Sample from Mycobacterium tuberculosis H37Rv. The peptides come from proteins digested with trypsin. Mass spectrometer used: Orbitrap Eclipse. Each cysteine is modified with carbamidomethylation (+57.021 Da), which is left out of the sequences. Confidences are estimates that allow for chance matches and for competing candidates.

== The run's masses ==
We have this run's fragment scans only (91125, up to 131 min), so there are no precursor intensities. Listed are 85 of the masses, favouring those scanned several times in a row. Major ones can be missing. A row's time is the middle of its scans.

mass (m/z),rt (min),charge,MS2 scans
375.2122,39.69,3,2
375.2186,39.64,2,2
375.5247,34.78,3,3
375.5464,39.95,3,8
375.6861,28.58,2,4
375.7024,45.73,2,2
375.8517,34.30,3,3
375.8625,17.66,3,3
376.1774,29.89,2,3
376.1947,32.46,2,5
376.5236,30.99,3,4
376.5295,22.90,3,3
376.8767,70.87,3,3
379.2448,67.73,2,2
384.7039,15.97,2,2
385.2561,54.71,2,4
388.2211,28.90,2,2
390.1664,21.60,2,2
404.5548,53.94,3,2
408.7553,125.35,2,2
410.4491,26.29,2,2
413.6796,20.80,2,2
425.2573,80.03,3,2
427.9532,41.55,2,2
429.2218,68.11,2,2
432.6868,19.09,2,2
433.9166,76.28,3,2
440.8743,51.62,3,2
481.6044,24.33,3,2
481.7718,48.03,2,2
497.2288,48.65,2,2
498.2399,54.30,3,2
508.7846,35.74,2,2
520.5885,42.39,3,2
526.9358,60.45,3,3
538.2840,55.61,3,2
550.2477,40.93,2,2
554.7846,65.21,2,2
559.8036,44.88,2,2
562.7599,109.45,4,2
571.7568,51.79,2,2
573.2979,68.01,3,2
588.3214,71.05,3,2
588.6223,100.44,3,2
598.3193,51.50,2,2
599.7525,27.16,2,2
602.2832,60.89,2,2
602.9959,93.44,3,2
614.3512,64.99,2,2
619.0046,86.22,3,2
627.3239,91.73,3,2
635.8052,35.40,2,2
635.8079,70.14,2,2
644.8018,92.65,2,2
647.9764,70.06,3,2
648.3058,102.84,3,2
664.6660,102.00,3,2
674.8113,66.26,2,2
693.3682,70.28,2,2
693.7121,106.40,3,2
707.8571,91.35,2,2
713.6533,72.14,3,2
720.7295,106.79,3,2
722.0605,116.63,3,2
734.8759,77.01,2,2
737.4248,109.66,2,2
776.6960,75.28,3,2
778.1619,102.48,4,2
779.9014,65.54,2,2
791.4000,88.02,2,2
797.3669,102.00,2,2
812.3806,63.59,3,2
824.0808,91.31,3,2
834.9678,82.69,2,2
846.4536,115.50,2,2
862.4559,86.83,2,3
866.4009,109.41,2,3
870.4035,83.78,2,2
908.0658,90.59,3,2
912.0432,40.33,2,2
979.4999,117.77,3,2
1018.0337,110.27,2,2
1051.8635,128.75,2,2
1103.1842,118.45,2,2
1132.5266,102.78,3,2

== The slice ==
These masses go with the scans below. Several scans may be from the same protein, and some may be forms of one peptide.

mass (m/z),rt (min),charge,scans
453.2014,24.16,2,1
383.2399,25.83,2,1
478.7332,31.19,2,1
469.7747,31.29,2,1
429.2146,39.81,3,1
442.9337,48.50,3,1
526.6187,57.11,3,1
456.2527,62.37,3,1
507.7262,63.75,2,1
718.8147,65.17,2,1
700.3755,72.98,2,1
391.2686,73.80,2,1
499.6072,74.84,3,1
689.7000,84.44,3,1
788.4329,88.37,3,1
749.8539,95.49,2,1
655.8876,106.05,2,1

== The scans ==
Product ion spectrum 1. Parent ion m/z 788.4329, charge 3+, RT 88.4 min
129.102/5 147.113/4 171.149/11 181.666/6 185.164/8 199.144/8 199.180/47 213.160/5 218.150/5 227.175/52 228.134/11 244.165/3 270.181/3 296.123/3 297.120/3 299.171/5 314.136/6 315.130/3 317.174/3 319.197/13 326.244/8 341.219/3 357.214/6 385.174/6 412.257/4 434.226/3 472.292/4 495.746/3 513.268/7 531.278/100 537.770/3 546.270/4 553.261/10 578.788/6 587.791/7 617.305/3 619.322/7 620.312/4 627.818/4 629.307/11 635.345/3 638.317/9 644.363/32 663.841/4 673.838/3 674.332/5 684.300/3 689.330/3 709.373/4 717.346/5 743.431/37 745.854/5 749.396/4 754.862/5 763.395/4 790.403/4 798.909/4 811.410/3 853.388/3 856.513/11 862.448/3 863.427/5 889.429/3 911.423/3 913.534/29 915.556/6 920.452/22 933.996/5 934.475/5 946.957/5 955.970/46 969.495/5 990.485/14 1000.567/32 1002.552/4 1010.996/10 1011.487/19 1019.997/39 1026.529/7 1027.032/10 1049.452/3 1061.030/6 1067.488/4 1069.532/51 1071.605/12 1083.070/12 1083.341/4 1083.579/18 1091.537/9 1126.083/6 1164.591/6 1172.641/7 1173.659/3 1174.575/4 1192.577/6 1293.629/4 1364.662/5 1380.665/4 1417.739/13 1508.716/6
Likeliest peptide: VVLNAIQAHPGVGSASLNYPLSR - 90%
From: Probable cation-transporting ATPase I (ctpH, P96271)
Marked peaks: 1083.579 -> b11-NH3 | 1417.739 -> y14 | 1083.070 -> y21++ | 228.134 -> y4-NH3++ | 171.149 -> a2 | 1027.032 -> y20++ 13C | 199.144 -> b2 | 1026.529 -> y20++ | 1164.591 -> y11 | 969.495 -> y19++ | 933.996 -> y18++ | 709.373 -> y14++ | 749.396 -> y6 | 472.292 -> y4 | 1002.552 -> y9-H2O | 635.345 -> y5

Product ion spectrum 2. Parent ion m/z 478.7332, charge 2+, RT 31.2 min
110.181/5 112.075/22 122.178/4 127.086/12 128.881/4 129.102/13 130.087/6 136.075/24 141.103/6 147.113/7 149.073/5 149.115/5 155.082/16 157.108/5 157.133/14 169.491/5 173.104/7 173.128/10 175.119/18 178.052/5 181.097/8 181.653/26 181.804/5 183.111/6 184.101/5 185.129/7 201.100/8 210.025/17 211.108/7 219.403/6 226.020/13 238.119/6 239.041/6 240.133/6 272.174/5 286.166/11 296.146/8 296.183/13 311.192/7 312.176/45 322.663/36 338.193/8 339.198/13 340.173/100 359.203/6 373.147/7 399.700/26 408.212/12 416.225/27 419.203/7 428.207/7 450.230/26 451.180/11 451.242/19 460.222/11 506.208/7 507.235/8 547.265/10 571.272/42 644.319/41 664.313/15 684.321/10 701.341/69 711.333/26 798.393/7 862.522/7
Likeliest peptide: TGPGPMGPSR - 99%
From: Probable enoyl-CoA hydratase EchA5 (Enoyl hydrase) (Unsaturated acyl-CoA hydratase) (Crotonase) (echA5, I6Y4E8)
Marked peaks: 701.341 -> y7 | 644.319 -> y6 | 322.663 -> y6++ | 416.225 -> y4 | 399.700 -> y8++ | 175.119 -> y1 | 547.265 -> y5 | 419.203 -> y9-H2O++ | 798.393 -> y8 | 428.207 -> y9++ | 238.119 -> b3-H2O | 359.203 -> y3 | 157.108 -> y1-H2O

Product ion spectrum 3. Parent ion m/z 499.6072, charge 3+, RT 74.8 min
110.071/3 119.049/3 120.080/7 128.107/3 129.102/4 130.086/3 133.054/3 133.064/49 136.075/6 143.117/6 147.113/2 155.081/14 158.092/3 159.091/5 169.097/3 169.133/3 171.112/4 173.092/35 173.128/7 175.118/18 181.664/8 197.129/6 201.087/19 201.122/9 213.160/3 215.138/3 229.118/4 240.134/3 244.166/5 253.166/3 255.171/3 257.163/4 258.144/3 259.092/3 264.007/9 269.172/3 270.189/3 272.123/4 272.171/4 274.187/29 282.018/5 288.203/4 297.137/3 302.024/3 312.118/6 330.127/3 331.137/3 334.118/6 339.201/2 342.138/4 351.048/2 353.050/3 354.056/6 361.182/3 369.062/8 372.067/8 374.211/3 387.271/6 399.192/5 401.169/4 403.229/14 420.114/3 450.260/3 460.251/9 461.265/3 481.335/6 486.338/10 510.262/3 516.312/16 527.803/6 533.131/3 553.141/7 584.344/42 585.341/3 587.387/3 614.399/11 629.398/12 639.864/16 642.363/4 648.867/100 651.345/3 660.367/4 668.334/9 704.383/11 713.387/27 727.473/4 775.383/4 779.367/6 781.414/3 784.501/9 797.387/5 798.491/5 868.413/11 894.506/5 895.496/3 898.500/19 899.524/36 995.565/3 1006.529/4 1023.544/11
Likeliest peptide: AEELRPGDIIEVR - 99%
From: Probable cation-transporting ATPase I (ctpH, P96271)
Marked peaks: 648.867 -> y11++ | 584.344 -> y10++ | 173.092 -> a2 | 274.187 -> y2 | 713.387 -> y12++ | 898.500 -> y8 | 201.087 -> b2 | 175.118 -> y1 | 516.312 -> y4 | 639.864 -> y11-H2O++ | 155.081 -> int PG | 403.229 -> y3 | 629.398 -> y5 | 868.413 -> b8 | 704.383 -> y12-H2O++ | 201.122 -> int DI-CO | 312.118 -> b3-H2O | 527.803 -> y9++ | 257.163 -> y2-NH3 | 229.118 -> int DI | 330.127 -> b3 | 158.092 -> y1-NH3 | 259.092 -> int EE | 270.189 -> int LR
Probably co-isolated: VNGLQVVLR [z=2] - 288.203 -> y2 | 387.271 -> y3 | 486.338 -> y4 | 614.399 -> y5 | 784.501 -> y7

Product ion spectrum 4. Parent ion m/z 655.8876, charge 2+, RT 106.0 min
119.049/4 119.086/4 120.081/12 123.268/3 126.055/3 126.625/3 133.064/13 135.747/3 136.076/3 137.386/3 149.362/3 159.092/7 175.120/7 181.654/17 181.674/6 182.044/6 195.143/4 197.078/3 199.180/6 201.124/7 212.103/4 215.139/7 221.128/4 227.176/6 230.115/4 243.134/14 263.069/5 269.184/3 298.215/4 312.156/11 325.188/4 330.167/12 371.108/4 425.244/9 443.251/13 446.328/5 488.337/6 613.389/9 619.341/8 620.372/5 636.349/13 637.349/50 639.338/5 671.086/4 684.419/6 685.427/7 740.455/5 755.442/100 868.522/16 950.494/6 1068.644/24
Likeliest peptide: IESLLPAILEGR - 90%
From: Probable cation-transporting ATPase I (ctpH, P96271)
Marked peaks: 755.442 -> y7 | 1068.644 -> y10 | 868.522 -> y8 | 243.134 -> b2 | 443.251 -> b4 | 330.167 -> b3 | 312.156 -> b3-H2O | 425.244 -> b4-H2O | 201.124 -> int SL | 215.139 -> a2 | 175.120 -> y1 | 199.180 -> int LL-CO | 227.176 -> int LL | 298.215 -> int AIL

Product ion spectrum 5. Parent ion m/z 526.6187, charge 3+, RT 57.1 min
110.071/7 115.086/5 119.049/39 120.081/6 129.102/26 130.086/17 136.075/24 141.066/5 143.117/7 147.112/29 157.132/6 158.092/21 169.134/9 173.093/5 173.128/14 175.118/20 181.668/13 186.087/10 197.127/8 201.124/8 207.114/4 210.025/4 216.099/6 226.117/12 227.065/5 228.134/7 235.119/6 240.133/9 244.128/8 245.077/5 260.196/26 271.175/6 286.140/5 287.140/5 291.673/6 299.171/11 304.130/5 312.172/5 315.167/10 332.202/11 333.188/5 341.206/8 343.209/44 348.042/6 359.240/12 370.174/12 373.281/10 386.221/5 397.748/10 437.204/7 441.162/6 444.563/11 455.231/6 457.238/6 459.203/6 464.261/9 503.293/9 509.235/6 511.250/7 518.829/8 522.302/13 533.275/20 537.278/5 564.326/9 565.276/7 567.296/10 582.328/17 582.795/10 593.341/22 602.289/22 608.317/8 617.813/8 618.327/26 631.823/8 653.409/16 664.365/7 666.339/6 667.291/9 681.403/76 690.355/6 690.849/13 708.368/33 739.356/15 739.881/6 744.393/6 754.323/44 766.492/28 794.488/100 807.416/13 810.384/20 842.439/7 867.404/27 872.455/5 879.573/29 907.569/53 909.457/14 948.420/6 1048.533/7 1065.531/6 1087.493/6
Likeliest peptide: AATVGIGVVAHGSDPAR - 99%
From: Probable cation-transporting ATPase I (ctpH, P96271)
Marked peaks: 343.209 -> y3 | 618.327 -> b14++ | 602.289 -> y6 | 158.092 -> y1-NH3 | 175.118 -> y1 | 810.384 -> y8 | 533.275 -> y11++ | 739.356 -> y7 | 909.457 -> y9 | 370.174 -> y7++ | 226.117 -> b3-H2O | 244.128 -> b3 | 110.071 -> H immonium | 1048.533 -> y11-NH3 | 455.231 -> y9++ | 1065.531 -> y11 | 115.086 -> a2
Probably co-isolated: RQPVTVLLK [z=2] - 147.112 -> y1 | 260.196 -> y2 | 373.281 -> y3 | 681.403 -> b6 | 794.488 -> b7 | 907.569 -> b8

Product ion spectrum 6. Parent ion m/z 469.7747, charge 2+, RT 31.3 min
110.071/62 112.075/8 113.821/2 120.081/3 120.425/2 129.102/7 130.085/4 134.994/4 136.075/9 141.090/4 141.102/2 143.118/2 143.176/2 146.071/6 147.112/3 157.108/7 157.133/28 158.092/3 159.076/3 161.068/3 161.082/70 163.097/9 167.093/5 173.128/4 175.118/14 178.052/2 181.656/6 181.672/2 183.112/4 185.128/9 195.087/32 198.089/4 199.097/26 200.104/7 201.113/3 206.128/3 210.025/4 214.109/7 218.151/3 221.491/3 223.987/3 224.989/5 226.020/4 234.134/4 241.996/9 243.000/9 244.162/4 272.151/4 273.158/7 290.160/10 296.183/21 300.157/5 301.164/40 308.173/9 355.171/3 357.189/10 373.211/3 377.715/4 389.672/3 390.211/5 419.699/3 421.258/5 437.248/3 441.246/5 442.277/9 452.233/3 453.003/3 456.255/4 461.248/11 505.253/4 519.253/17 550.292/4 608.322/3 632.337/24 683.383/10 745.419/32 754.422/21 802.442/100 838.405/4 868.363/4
Likeliest peptide: ALAGGLHTAK - 95%
From: Probable cation-transporting ATPase I (ctpH, P96271)
Marked peaks: 110.071 -> H immonium | 157.133 -> a2 | 754.422 -> y8 | 683.383 -> y7 | 185.128 -> b2 | 129.102 -> y1-H2O | 377.715 -> y8++ | 456.255 -> y4 | 130.085 -> y1-NH3 | 218.151 -> y2 | 147.112 -> y1
Probably co-isolated: HGLLEQSR [z=2] - 175.118 -> y1 | 195.087 -> b2 | 308.173 -> b3 | 390.211 -> y3 | 421.258 -> b4 | 519.253 -> y4 | 632.337 -> y5 | 745.419 -> y6 | 802.442 -> y7

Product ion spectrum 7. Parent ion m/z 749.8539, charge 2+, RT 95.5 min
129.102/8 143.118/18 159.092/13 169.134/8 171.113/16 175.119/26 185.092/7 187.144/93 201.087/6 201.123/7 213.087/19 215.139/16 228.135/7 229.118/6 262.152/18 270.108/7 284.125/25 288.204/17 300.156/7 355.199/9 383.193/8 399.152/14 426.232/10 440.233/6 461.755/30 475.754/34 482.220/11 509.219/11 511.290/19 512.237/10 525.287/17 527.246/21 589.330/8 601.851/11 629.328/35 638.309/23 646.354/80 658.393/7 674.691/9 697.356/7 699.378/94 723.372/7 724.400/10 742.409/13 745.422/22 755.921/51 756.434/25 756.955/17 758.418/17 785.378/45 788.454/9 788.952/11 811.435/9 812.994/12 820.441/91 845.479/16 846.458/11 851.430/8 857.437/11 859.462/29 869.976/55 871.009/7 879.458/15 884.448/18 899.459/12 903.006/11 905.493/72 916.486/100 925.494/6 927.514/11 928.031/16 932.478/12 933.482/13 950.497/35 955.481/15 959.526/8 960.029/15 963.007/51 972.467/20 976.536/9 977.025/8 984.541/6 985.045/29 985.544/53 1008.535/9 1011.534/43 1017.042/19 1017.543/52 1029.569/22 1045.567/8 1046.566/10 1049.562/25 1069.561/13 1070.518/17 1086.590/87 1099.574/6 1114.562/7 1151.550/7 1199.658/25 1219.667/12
Likeliest peptide: VAEEDAVFGVFCR - 90%
From: Probable enoyl-CoA hydratase EchA5 (Enoyl hydrase) (Unsaturated acyl-CoA hydratase) (Crotonase) (echA5, I6Y4E8)
Marked peaks: 785.378 -> y6 | 175.119 -> y1 | 638.309 -> y5 | 527.246 -> y9-NH3++ | 884.448 -> y7 | 143.118 -> a2 | 1070.518 -> y9 | 171.113 -> b2 | 955.481 -> y8 | 482.220 -> y3 | 300.156 -> b3
Probably co-isolated: PGDEKPVGVAVLGLGNVGSEVVR [z=3] - 270.108 -> b3 | 399.152 -> b4 | 589.330 -> y5 | 646.354 -> y6 | 723.372 -> b7 | 745.422 -> y7 | 859.462 -> y8 | 879.458 -> b9 | 916.486 -> y9 | 950.497 -> b10 | 1029.569 -> y10 | 1049.562 -> b11 | 1086.590 -> y11 | 1219.667 -> b13

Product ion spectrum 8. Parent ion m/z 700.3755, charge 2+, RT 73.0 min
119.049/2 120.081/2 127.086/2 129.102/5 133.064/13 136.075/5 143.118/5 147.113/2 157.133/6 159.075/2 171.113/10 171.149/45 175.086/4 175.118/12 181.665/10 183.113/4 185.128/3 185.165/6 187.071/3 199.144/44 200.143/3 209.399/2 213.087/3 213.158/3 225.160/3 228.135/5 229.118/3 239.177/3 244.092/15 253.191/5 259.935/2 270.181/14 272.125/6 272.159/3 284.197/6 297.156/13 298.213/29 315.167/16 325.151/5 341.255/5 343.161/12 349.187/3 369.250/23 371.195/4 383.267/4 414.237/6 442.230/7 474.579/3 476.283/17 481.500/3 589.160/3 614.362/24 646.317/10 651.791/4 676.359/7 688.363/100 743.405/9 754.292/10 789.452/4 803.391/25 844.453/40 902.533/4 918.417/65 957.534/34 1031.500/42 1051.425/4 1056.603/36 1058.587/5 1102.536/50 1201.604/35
Likeliest peptide: VVVAIDDPDTSLR - 99%
From: Probable cation-transporting ATPase I (ctpH, P96271)
Marked peaks: 688.363 -> y6 | 918.417 -> y8 | 1102.536 -> y10 | 171.149 -> a2 | 199.144 -> b2 | 1031.500 -> y9 | 1201.604 -> y11 | 298.213 -> b3 | 803.391 -> y7 | 369.250 -> b4 | 476.283 -> y4 | 270.181 -> int VVA | 175.118 -> y1 | 171.113 -> int VA | 284.197 -> int VAI | 157.133 -> int AI-CO | 143.118 -> int VA-CO | 341.255 -> a4 | 383.267 -> int VVAI | 185.128 -> int AI | 229.118 -> int ID | 213.087 -> int DP
Probably co-isolated: ADGVVITEPLAGTR [z=2] - 187.071 -> b2 | 244.092 -> b3 | 343.161 -> b4 | 442.230 -> b5 | 614.362 -> y6 | 743.405 -> y7 | 844.453 -> y8 | 957.534 -> y9 | 1056.603 -> y10

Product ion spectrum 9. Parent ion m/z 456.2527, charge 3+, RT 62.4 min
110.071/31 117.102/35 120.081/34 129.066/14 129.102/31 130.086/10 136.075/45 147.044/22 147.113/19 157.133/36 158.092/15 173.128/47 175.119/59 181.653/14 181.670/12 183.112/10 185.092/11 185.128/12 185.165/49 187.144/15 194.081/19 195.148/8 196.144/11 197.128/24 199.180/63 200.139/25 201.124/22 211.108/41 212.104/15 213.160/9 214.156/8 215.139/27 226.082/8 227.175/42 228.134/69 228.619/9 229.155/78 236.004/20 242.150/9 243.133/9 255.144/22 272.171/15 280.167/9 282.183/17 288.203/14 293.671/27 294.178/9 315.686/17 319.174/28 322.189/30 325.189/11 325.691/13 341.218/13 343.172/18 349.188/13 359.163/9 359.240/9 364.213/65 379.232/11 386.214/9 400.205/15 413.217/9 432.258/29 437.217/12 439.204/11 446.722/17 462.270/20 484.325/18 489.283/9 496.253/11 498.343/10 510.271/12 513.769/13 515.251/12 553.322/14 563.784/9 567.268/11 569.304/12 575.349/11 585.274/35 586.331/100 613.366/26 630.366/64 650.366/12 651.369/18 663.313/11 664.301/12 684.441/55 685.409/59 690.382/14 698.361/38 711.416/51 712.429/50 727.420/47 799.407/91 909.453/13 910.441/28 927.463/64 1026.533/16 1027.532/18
Likeliest peptide: VQIVQTLEHSGR - 99%
From: Probable cation-transporting ATPase I (ctpH, P96271)
Marked peaks: 799.407 -> y7 | 228.134 -> b2 | 927.463 -> y8 | 175.119 -> y1 | 211.108 -> b2-NH3 | 698.361 -> y6 | 585.274 -> y5 | 110.071 -> H immonium | 910.441 -> y8-NH3 | 319.174 -> y3 | 200.139 -> a2 | 1027.532 -> y9 13C | 1026.533 -> y9 | 158.092 -> y1-NH3 | 400.205 -> y7++ | 909.453 -> y8-H2O | 513.769 -> y9++ | 341.218 -> b3 | 567.268 -> y5-H2O | 439.204 -> y4-NH3 | 228.619 -> y4++

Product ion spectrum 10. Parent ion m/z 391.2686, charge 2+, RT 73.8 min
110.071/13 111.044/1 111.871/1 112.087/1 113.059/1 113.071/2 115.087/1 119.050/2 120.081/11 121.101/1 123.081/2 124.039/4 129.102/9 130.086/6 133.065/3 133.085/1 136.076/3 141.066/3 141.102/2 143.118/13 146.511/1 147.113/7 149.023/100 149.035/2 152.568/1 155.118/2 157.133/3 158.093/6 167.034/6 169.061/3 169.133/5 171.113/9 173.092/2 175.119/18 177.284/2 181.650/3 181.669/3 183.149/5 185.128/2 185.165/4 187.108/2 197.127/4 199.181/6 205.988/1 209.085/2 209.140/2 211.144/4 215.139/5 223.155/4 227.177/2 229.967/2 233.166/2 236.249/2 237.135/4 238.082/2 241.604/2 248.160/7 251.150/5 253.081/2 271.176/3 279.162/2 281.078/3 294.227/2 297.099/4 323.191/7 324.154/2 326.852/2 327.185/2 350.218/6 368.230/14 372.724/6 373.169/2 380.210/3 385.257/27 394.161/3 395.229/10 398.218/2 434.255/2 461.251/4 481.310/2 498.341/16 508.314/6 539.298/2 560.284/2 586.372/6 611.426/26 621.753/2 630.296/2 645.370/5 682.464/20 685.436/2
Likeliest peptide: VAIIPLR - 99%
From: Probable cation-transporting ATPase I (ctpH, P96271)
Marked peaks: 385.257 -> y3 | 611.426 -> y5 | 682.464 -> y6 | 175.119 -> y1 | 498.341 -> y4 | 368.230 -> y3-NH3 | 143.118 -> a2 | 171.113 -> b2 | 158.093 -> y1-NH3 | 271.176 -> y2-NH3 | 481.310 -> y4-NH3 | 112.087 -> R-NH3 immonium

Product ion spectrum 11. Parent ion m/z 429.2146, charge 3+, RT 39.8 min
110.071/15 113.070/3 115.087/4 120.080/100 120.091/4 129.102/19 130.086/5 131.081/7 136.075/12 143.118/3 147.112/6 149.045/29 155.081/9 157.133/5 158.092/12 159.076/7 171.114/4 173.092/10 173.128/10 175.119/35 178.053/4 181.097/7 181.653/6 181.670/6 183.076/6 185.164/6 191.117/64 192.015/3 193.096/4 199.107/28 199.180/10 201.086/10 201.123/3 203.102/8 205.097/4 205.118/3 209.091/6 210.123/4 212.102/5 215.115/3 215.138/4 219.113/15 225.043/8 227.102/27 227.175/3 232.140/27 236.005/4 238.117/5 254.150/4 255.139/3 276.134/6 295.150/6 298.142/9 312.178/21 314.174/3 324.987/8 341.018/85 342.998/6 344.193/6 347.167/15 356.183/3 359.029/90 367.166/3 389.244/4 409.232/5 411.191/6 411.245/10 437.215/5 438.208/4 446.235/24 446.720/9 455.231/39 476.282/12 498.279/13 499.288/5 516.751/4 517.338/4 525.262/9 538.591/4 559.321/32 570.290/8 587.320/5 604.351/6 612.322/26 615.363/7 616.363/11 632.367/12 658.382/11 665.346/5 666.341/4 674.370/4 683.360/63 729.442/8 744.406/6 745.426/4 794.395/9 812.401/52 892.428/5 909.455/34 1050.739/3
Likeliest peptide: AFGTPEANSVHR - 99%
From: Probable enoyl-CoA hydratase EchA5 (Enoyl hydrase) (Unsaturated acyl-CoA hydratase) (Crotonase) (echA5, I6Y4E8)
Marked peaks: 120.080 -> F immonium | 191.117 -> a2 | 683.360 -> y6 | 812.401 -> y7 | 455.231 -> y8++ | 175.119 -> y1 | 909.455 -> y8 | 199.107 -> int TP | 227.102 -> int PE | 612.322 -> y5 | 312.178 -> y2 | 219.113 -> b2 | 110.071 -> H immonium | 498.279 -> y4 | 158.092 -> y1-NH3 | 201.086 -> int EA | 411.245 -> y3 | 173.092 -> int EA-CO | 525.262 -> y10-H2O++ | 298.142 -> int PEA | 446.720 -> y8-NH3++ | 794.395 -> y7-H2O | 181.097 -> int TP-H2O | 159.076 -> int GT | 131.081 -> int GT-CO | 209.091 -> int PE-H2O | 183.076 -> int EA-H2O | 276.134 -> b3 | 295.150 -> y2-NH3 | 665.346 -> y6-H2O | 892.428 -> y8-NH3 | 171.114 -> int TP-CO | 438.208 -> int NSVH | 205.097 -> int FG

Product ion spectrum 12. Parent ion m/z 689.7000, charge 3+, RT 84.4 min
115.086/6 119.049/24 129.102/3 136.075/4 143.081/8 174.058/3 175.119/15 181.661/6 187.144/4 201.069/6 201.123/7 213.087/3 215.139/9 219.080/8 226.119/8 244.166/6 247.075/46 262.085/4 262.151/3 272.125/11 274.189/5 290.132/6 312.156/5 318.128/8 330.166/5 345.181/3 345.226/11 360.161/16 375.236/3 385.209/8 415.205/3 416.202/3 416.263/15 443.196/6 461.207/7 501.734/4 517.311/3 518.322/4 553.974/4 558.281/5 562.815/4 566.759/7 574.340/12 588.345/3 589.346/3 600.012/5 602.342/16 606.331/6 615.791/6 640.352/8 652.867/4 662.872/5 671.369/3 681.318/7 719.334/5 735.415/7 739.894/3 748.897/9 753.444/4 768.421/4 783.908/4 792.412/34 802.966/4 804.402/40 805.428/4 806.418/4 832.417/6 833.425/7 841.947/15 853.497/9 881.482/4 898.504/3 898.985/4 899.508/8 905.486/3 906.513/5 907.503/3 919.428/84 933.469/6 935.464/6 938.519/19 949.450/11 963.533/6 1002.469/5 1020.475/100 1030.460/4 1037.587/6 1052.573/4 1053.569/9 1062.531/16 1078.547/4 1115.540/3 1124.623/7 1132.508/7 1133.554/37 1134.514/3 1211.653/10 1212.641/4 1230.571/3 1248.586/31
Likeliest peptide: AAELVSGDLSSVGLQHQLSR - 99%
From: Probable cation-transporting ATPase I (ctpH, P96271)
Marked peaks: 792.412 -> y15++ | 938.519 -> y8 | 841.947 -> y16++ | 175.119 -> y1 | 272.125 -> b3 | 1211.653 -> y11 | 748.897 -> y14++ | 640.352 -> y5 | 385.209 -> b4 | 143.081 -> b2 | 1124.623 -> y10 | 833.425 -> y16-NH3++ | 115.086 -> a2 | 606.331 -> y11++ | 1037.587 -> y9 | 662.872 -> y12++ | 562.815 -> y10++ | 262.151 -> y2 | 739.894 -> y14-H2O++ | 375.236 -> y3
Probably co-isolated: MDLTDDSWAAVR [z=2] - 247.075 -> b2 | 274.189 -> y2 | 345.226 -> y3 | 360.161 -> b3 | 416.263 -> y4 | 461.207 -> b4 | 602.342 -> y5 | 804.402 -> y7 | 919.428 -> y8 | 1020.475 -> y9 | 1133.554 -> y10 | 1248.586 -> y11

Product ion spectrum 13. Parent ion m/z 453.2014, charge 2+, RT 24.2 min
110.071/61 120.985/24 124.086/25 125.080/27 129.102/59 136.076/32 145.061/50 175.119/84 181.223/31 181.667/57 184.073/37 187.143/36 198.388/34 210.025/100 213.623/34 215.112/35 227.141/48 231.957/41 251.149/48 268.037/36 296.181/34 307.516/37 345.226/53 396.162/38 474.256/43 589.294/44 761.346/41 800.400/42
Likeliest peptide: SGGDDELGR - 98%
From: Probable cation-transporting ATPase I (ctpH, P96271)
Marked peaks: 175.119 -> y1 | 345.226 -> y3 | 145.061 -> b2 | 589.294 -> y5 | 761.346 -> y7 | 184.073 -> b3-H2O | 215.112 -> y2-NH3

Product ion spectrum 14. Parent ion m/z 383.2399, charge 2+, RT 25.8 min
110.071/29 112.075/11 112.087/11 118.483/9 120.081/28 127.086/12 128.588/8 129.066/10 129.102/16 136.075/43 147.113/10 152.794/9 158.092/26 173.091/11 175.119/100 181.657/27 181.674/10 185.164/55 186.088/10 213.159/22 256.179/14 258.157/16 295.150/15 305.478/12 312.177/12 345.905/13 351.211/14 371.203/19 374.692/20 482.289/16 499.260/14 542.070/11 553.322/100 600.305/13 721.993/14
Likeliest peptide: VIAVAHR - 90%
From: Probable cation-transporting ATPase I (ctpH, P96271)
Marked peaks: 553.322 -> y5 | 175.119 -> y1 | 185.164 -> a2 | 110.071 -> H immonium | 158.092 -> y1-NH3 | 213.159 -> b2 | 482.289 -> y4 | 295.150 -> y2-NH3 | 312.177 -> y2 | 112.087 -> R-NH3 immonium

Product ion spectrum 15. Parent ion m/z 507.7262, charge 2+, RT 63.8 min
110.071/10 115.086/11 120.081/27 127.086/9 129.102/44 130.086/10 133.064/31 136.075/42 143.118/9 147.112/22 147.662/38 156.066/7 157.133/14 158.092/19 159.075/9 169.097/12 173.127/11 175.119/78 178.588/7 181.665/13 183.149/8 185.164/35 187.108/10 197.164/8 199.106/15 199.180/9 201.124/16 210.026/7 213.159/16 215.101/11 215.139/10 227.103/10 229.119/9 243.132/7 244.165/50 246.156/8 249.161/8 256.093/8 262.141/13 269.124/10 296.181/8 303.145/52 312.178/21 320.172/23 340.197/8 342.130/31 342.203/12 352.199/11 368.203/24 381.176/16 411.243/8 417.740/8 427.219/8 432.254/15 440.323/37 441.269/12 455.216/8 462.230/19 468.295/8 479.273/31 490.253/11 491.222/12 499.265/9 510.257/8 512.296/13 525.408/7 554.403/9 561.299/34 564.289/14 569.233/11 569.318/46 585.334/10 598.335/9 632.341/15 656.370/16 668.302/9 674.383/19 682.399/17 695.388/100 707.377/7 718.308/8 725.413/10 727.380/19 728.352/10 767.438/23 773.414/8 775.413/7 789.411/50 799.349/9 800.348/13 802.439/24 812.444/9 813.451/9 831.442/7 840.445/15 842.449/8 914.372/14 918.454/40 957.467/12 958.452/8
Likeliest peptide: VDMVCFDK via the M+1 peak - 90%
From: Probable cation-transporting ATPase I (ctpH, P96271)
Marked peaks: 129.102 -> y1-H2O | 120.081 -> F immonium | 147.112 -> y1 | 914.372 -> y7 | 262.141 -> y2 | 800.348 -> y6 13C | 569.233 -> y4 | 215.101 -> b2 | 187.108 -> a2 | 130.086 -> y1-NH3 | 668.302 -> y5 | 799.349 -> y6

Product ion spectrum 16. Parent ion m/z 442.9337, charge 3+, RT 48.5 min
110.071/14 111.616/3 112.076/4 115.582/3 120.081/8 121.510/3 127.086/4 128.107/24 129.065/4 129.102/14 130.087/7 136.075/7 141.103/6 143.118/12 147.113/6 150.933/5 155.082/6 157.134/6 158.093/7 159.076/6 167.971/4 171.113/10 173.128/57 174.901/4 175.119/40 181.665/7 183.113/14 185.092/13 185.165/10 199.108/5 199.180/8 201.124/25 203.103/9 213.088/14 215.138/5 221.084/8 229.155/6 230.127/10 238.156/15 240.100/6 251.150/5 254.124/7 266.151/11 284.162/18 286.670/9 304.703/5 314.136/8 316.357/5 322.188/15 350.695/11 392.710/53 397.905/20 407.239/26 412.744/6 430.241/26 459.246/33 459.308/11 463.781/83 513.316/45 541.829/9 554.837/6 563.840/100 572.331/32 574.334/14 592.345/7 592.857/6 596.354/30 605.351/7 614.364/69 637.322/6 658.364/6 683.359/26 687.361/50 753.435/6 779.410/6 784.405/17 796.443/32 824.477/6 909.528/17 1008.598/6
Likeliest peptide: VTTVILNRPASR - 99%
From: Probable enoyl-CoA hydratase EchA5 (Enoyl hydrase) (Unsaturated acyl-CoA hydratase) (Crotonase) (echA5, I6Y4E8)
Marked peaks: 563.840 -> y10++ | 463.781 -> y8++ | 614.364 -> y11++ | 173.128 -> a2 | 513.316 -> y9++ | 175.119 -> y1 | 796.443 -> y7-NH3 | 407.239 -> y7++ | 430.241 -> y4 | 683.359 -> y6-NH3 | 201.124 -> b2 | 284.162 -> b3-H2O | 909.528 -> y8-NH3 | 183.113 -> b2-H2O | 185.092 -> int TT-H2O | 350.695 -> y6++ | 203.103 -> int TT | 605.351 -> y11-H2O++ | 158.093 -> y1-NH3 | 554.837 -> y10-H2O++ | 1008.598 -> y9-NH3 | 159.076 -> int AS
Probably co-isolated: TPDIHFR [z=2] - 199.108 -> b2 | 314.136 -> b3 | 322.188 -> y2 | 459.246 -> y3 | 572.331 -> y4 | 687.361 -> y5

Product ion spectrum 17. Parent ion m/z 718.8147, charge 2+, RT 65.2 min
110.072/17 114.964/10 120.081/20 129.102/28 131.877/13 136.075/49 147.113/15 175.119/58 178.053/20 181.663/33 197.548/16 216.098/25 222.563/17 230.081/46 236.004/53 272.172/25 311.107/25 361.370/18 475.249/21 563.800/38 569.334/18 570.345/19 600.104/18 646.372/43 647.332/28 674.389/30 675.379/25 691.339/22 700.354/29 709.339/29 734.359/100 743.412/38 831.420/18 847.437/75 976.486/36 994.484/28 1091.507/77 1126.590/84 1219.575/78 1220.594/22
Likeliest peptide: GCGADELSTAWNR - 99%
From: Probable cation-transporting ATPase I (ctpH, P96271)
Marked peaks: 734.359 -> y6 | 1219.575 -> y11 | 1091.507 -> y9 | 847.437 -> y7 | 175.119 -> y1 | 976.486 -> y8 | 647.332 -> y5 | 475.249 -> y3

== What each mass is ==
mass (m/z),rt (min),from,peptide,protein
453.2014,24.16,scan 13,SGGDDELGR,ctpH
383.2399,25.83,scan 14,VIAVAHR,ctpH
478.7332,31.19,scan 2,TGPGPMGPSR,echA5
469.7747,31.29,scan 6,ALAGGLHTAK,ctpH
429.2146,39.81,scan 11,AFGTPEANSVHR,echA5
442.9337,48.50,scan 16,VTTVILNRPASR,echA5
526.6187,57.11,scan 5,AATVGIGVVAHGSDPAR,ctpH
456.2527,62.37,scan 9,VQIVQTLEHSGR,ctpH
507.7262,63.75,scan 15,VDMVCFDK via the M+1 peak,ctpH
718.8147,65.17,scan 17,GCGADELSTAWNR,ctpH
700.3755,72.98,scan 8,VVVAIDDPDTSLR,ctpH
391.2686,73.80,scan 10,VAIIPLR,ctpH
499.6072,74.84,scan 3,AEELRPGDIIEVR,ctpH
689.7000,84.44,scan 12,AAELVSGDLSSVGLQHQLSR,ctpH
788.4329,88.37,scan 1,VVLNAIQAHPGVGSASLNYPLSR,ctpH
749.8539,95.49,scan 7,VAEEDAVFGVFCR,echA5
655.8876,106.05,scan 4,IESLLPAILEGR,ctpH

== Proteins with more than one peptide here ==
- Scans 1, 3, 4, 5, 6, 8, 9, 10, 12, 13, 14, 15 and 17: 13 peptides of Probable cation-transporting ATPase I (ctpH, P96271). These scans cover residues 42-48, 83-127, 395-407, 660-669, 771-783, 860-879, 959-966, 1091-1097, 1212-1223, 1240-1256 and 1268-1279 of its 1539 residues.
- Scans 2, 7, 11 and 16: 4 peptides of Probable enoyl-CoA hydratase EchA5 (Enoyl hydrase) (Unsaturated acyl-CoA hydratase) (Crotonase) (echA5, I6Y4E8). These scans cover residues 13-24, 68-89 and 119-131 of its 263 residues.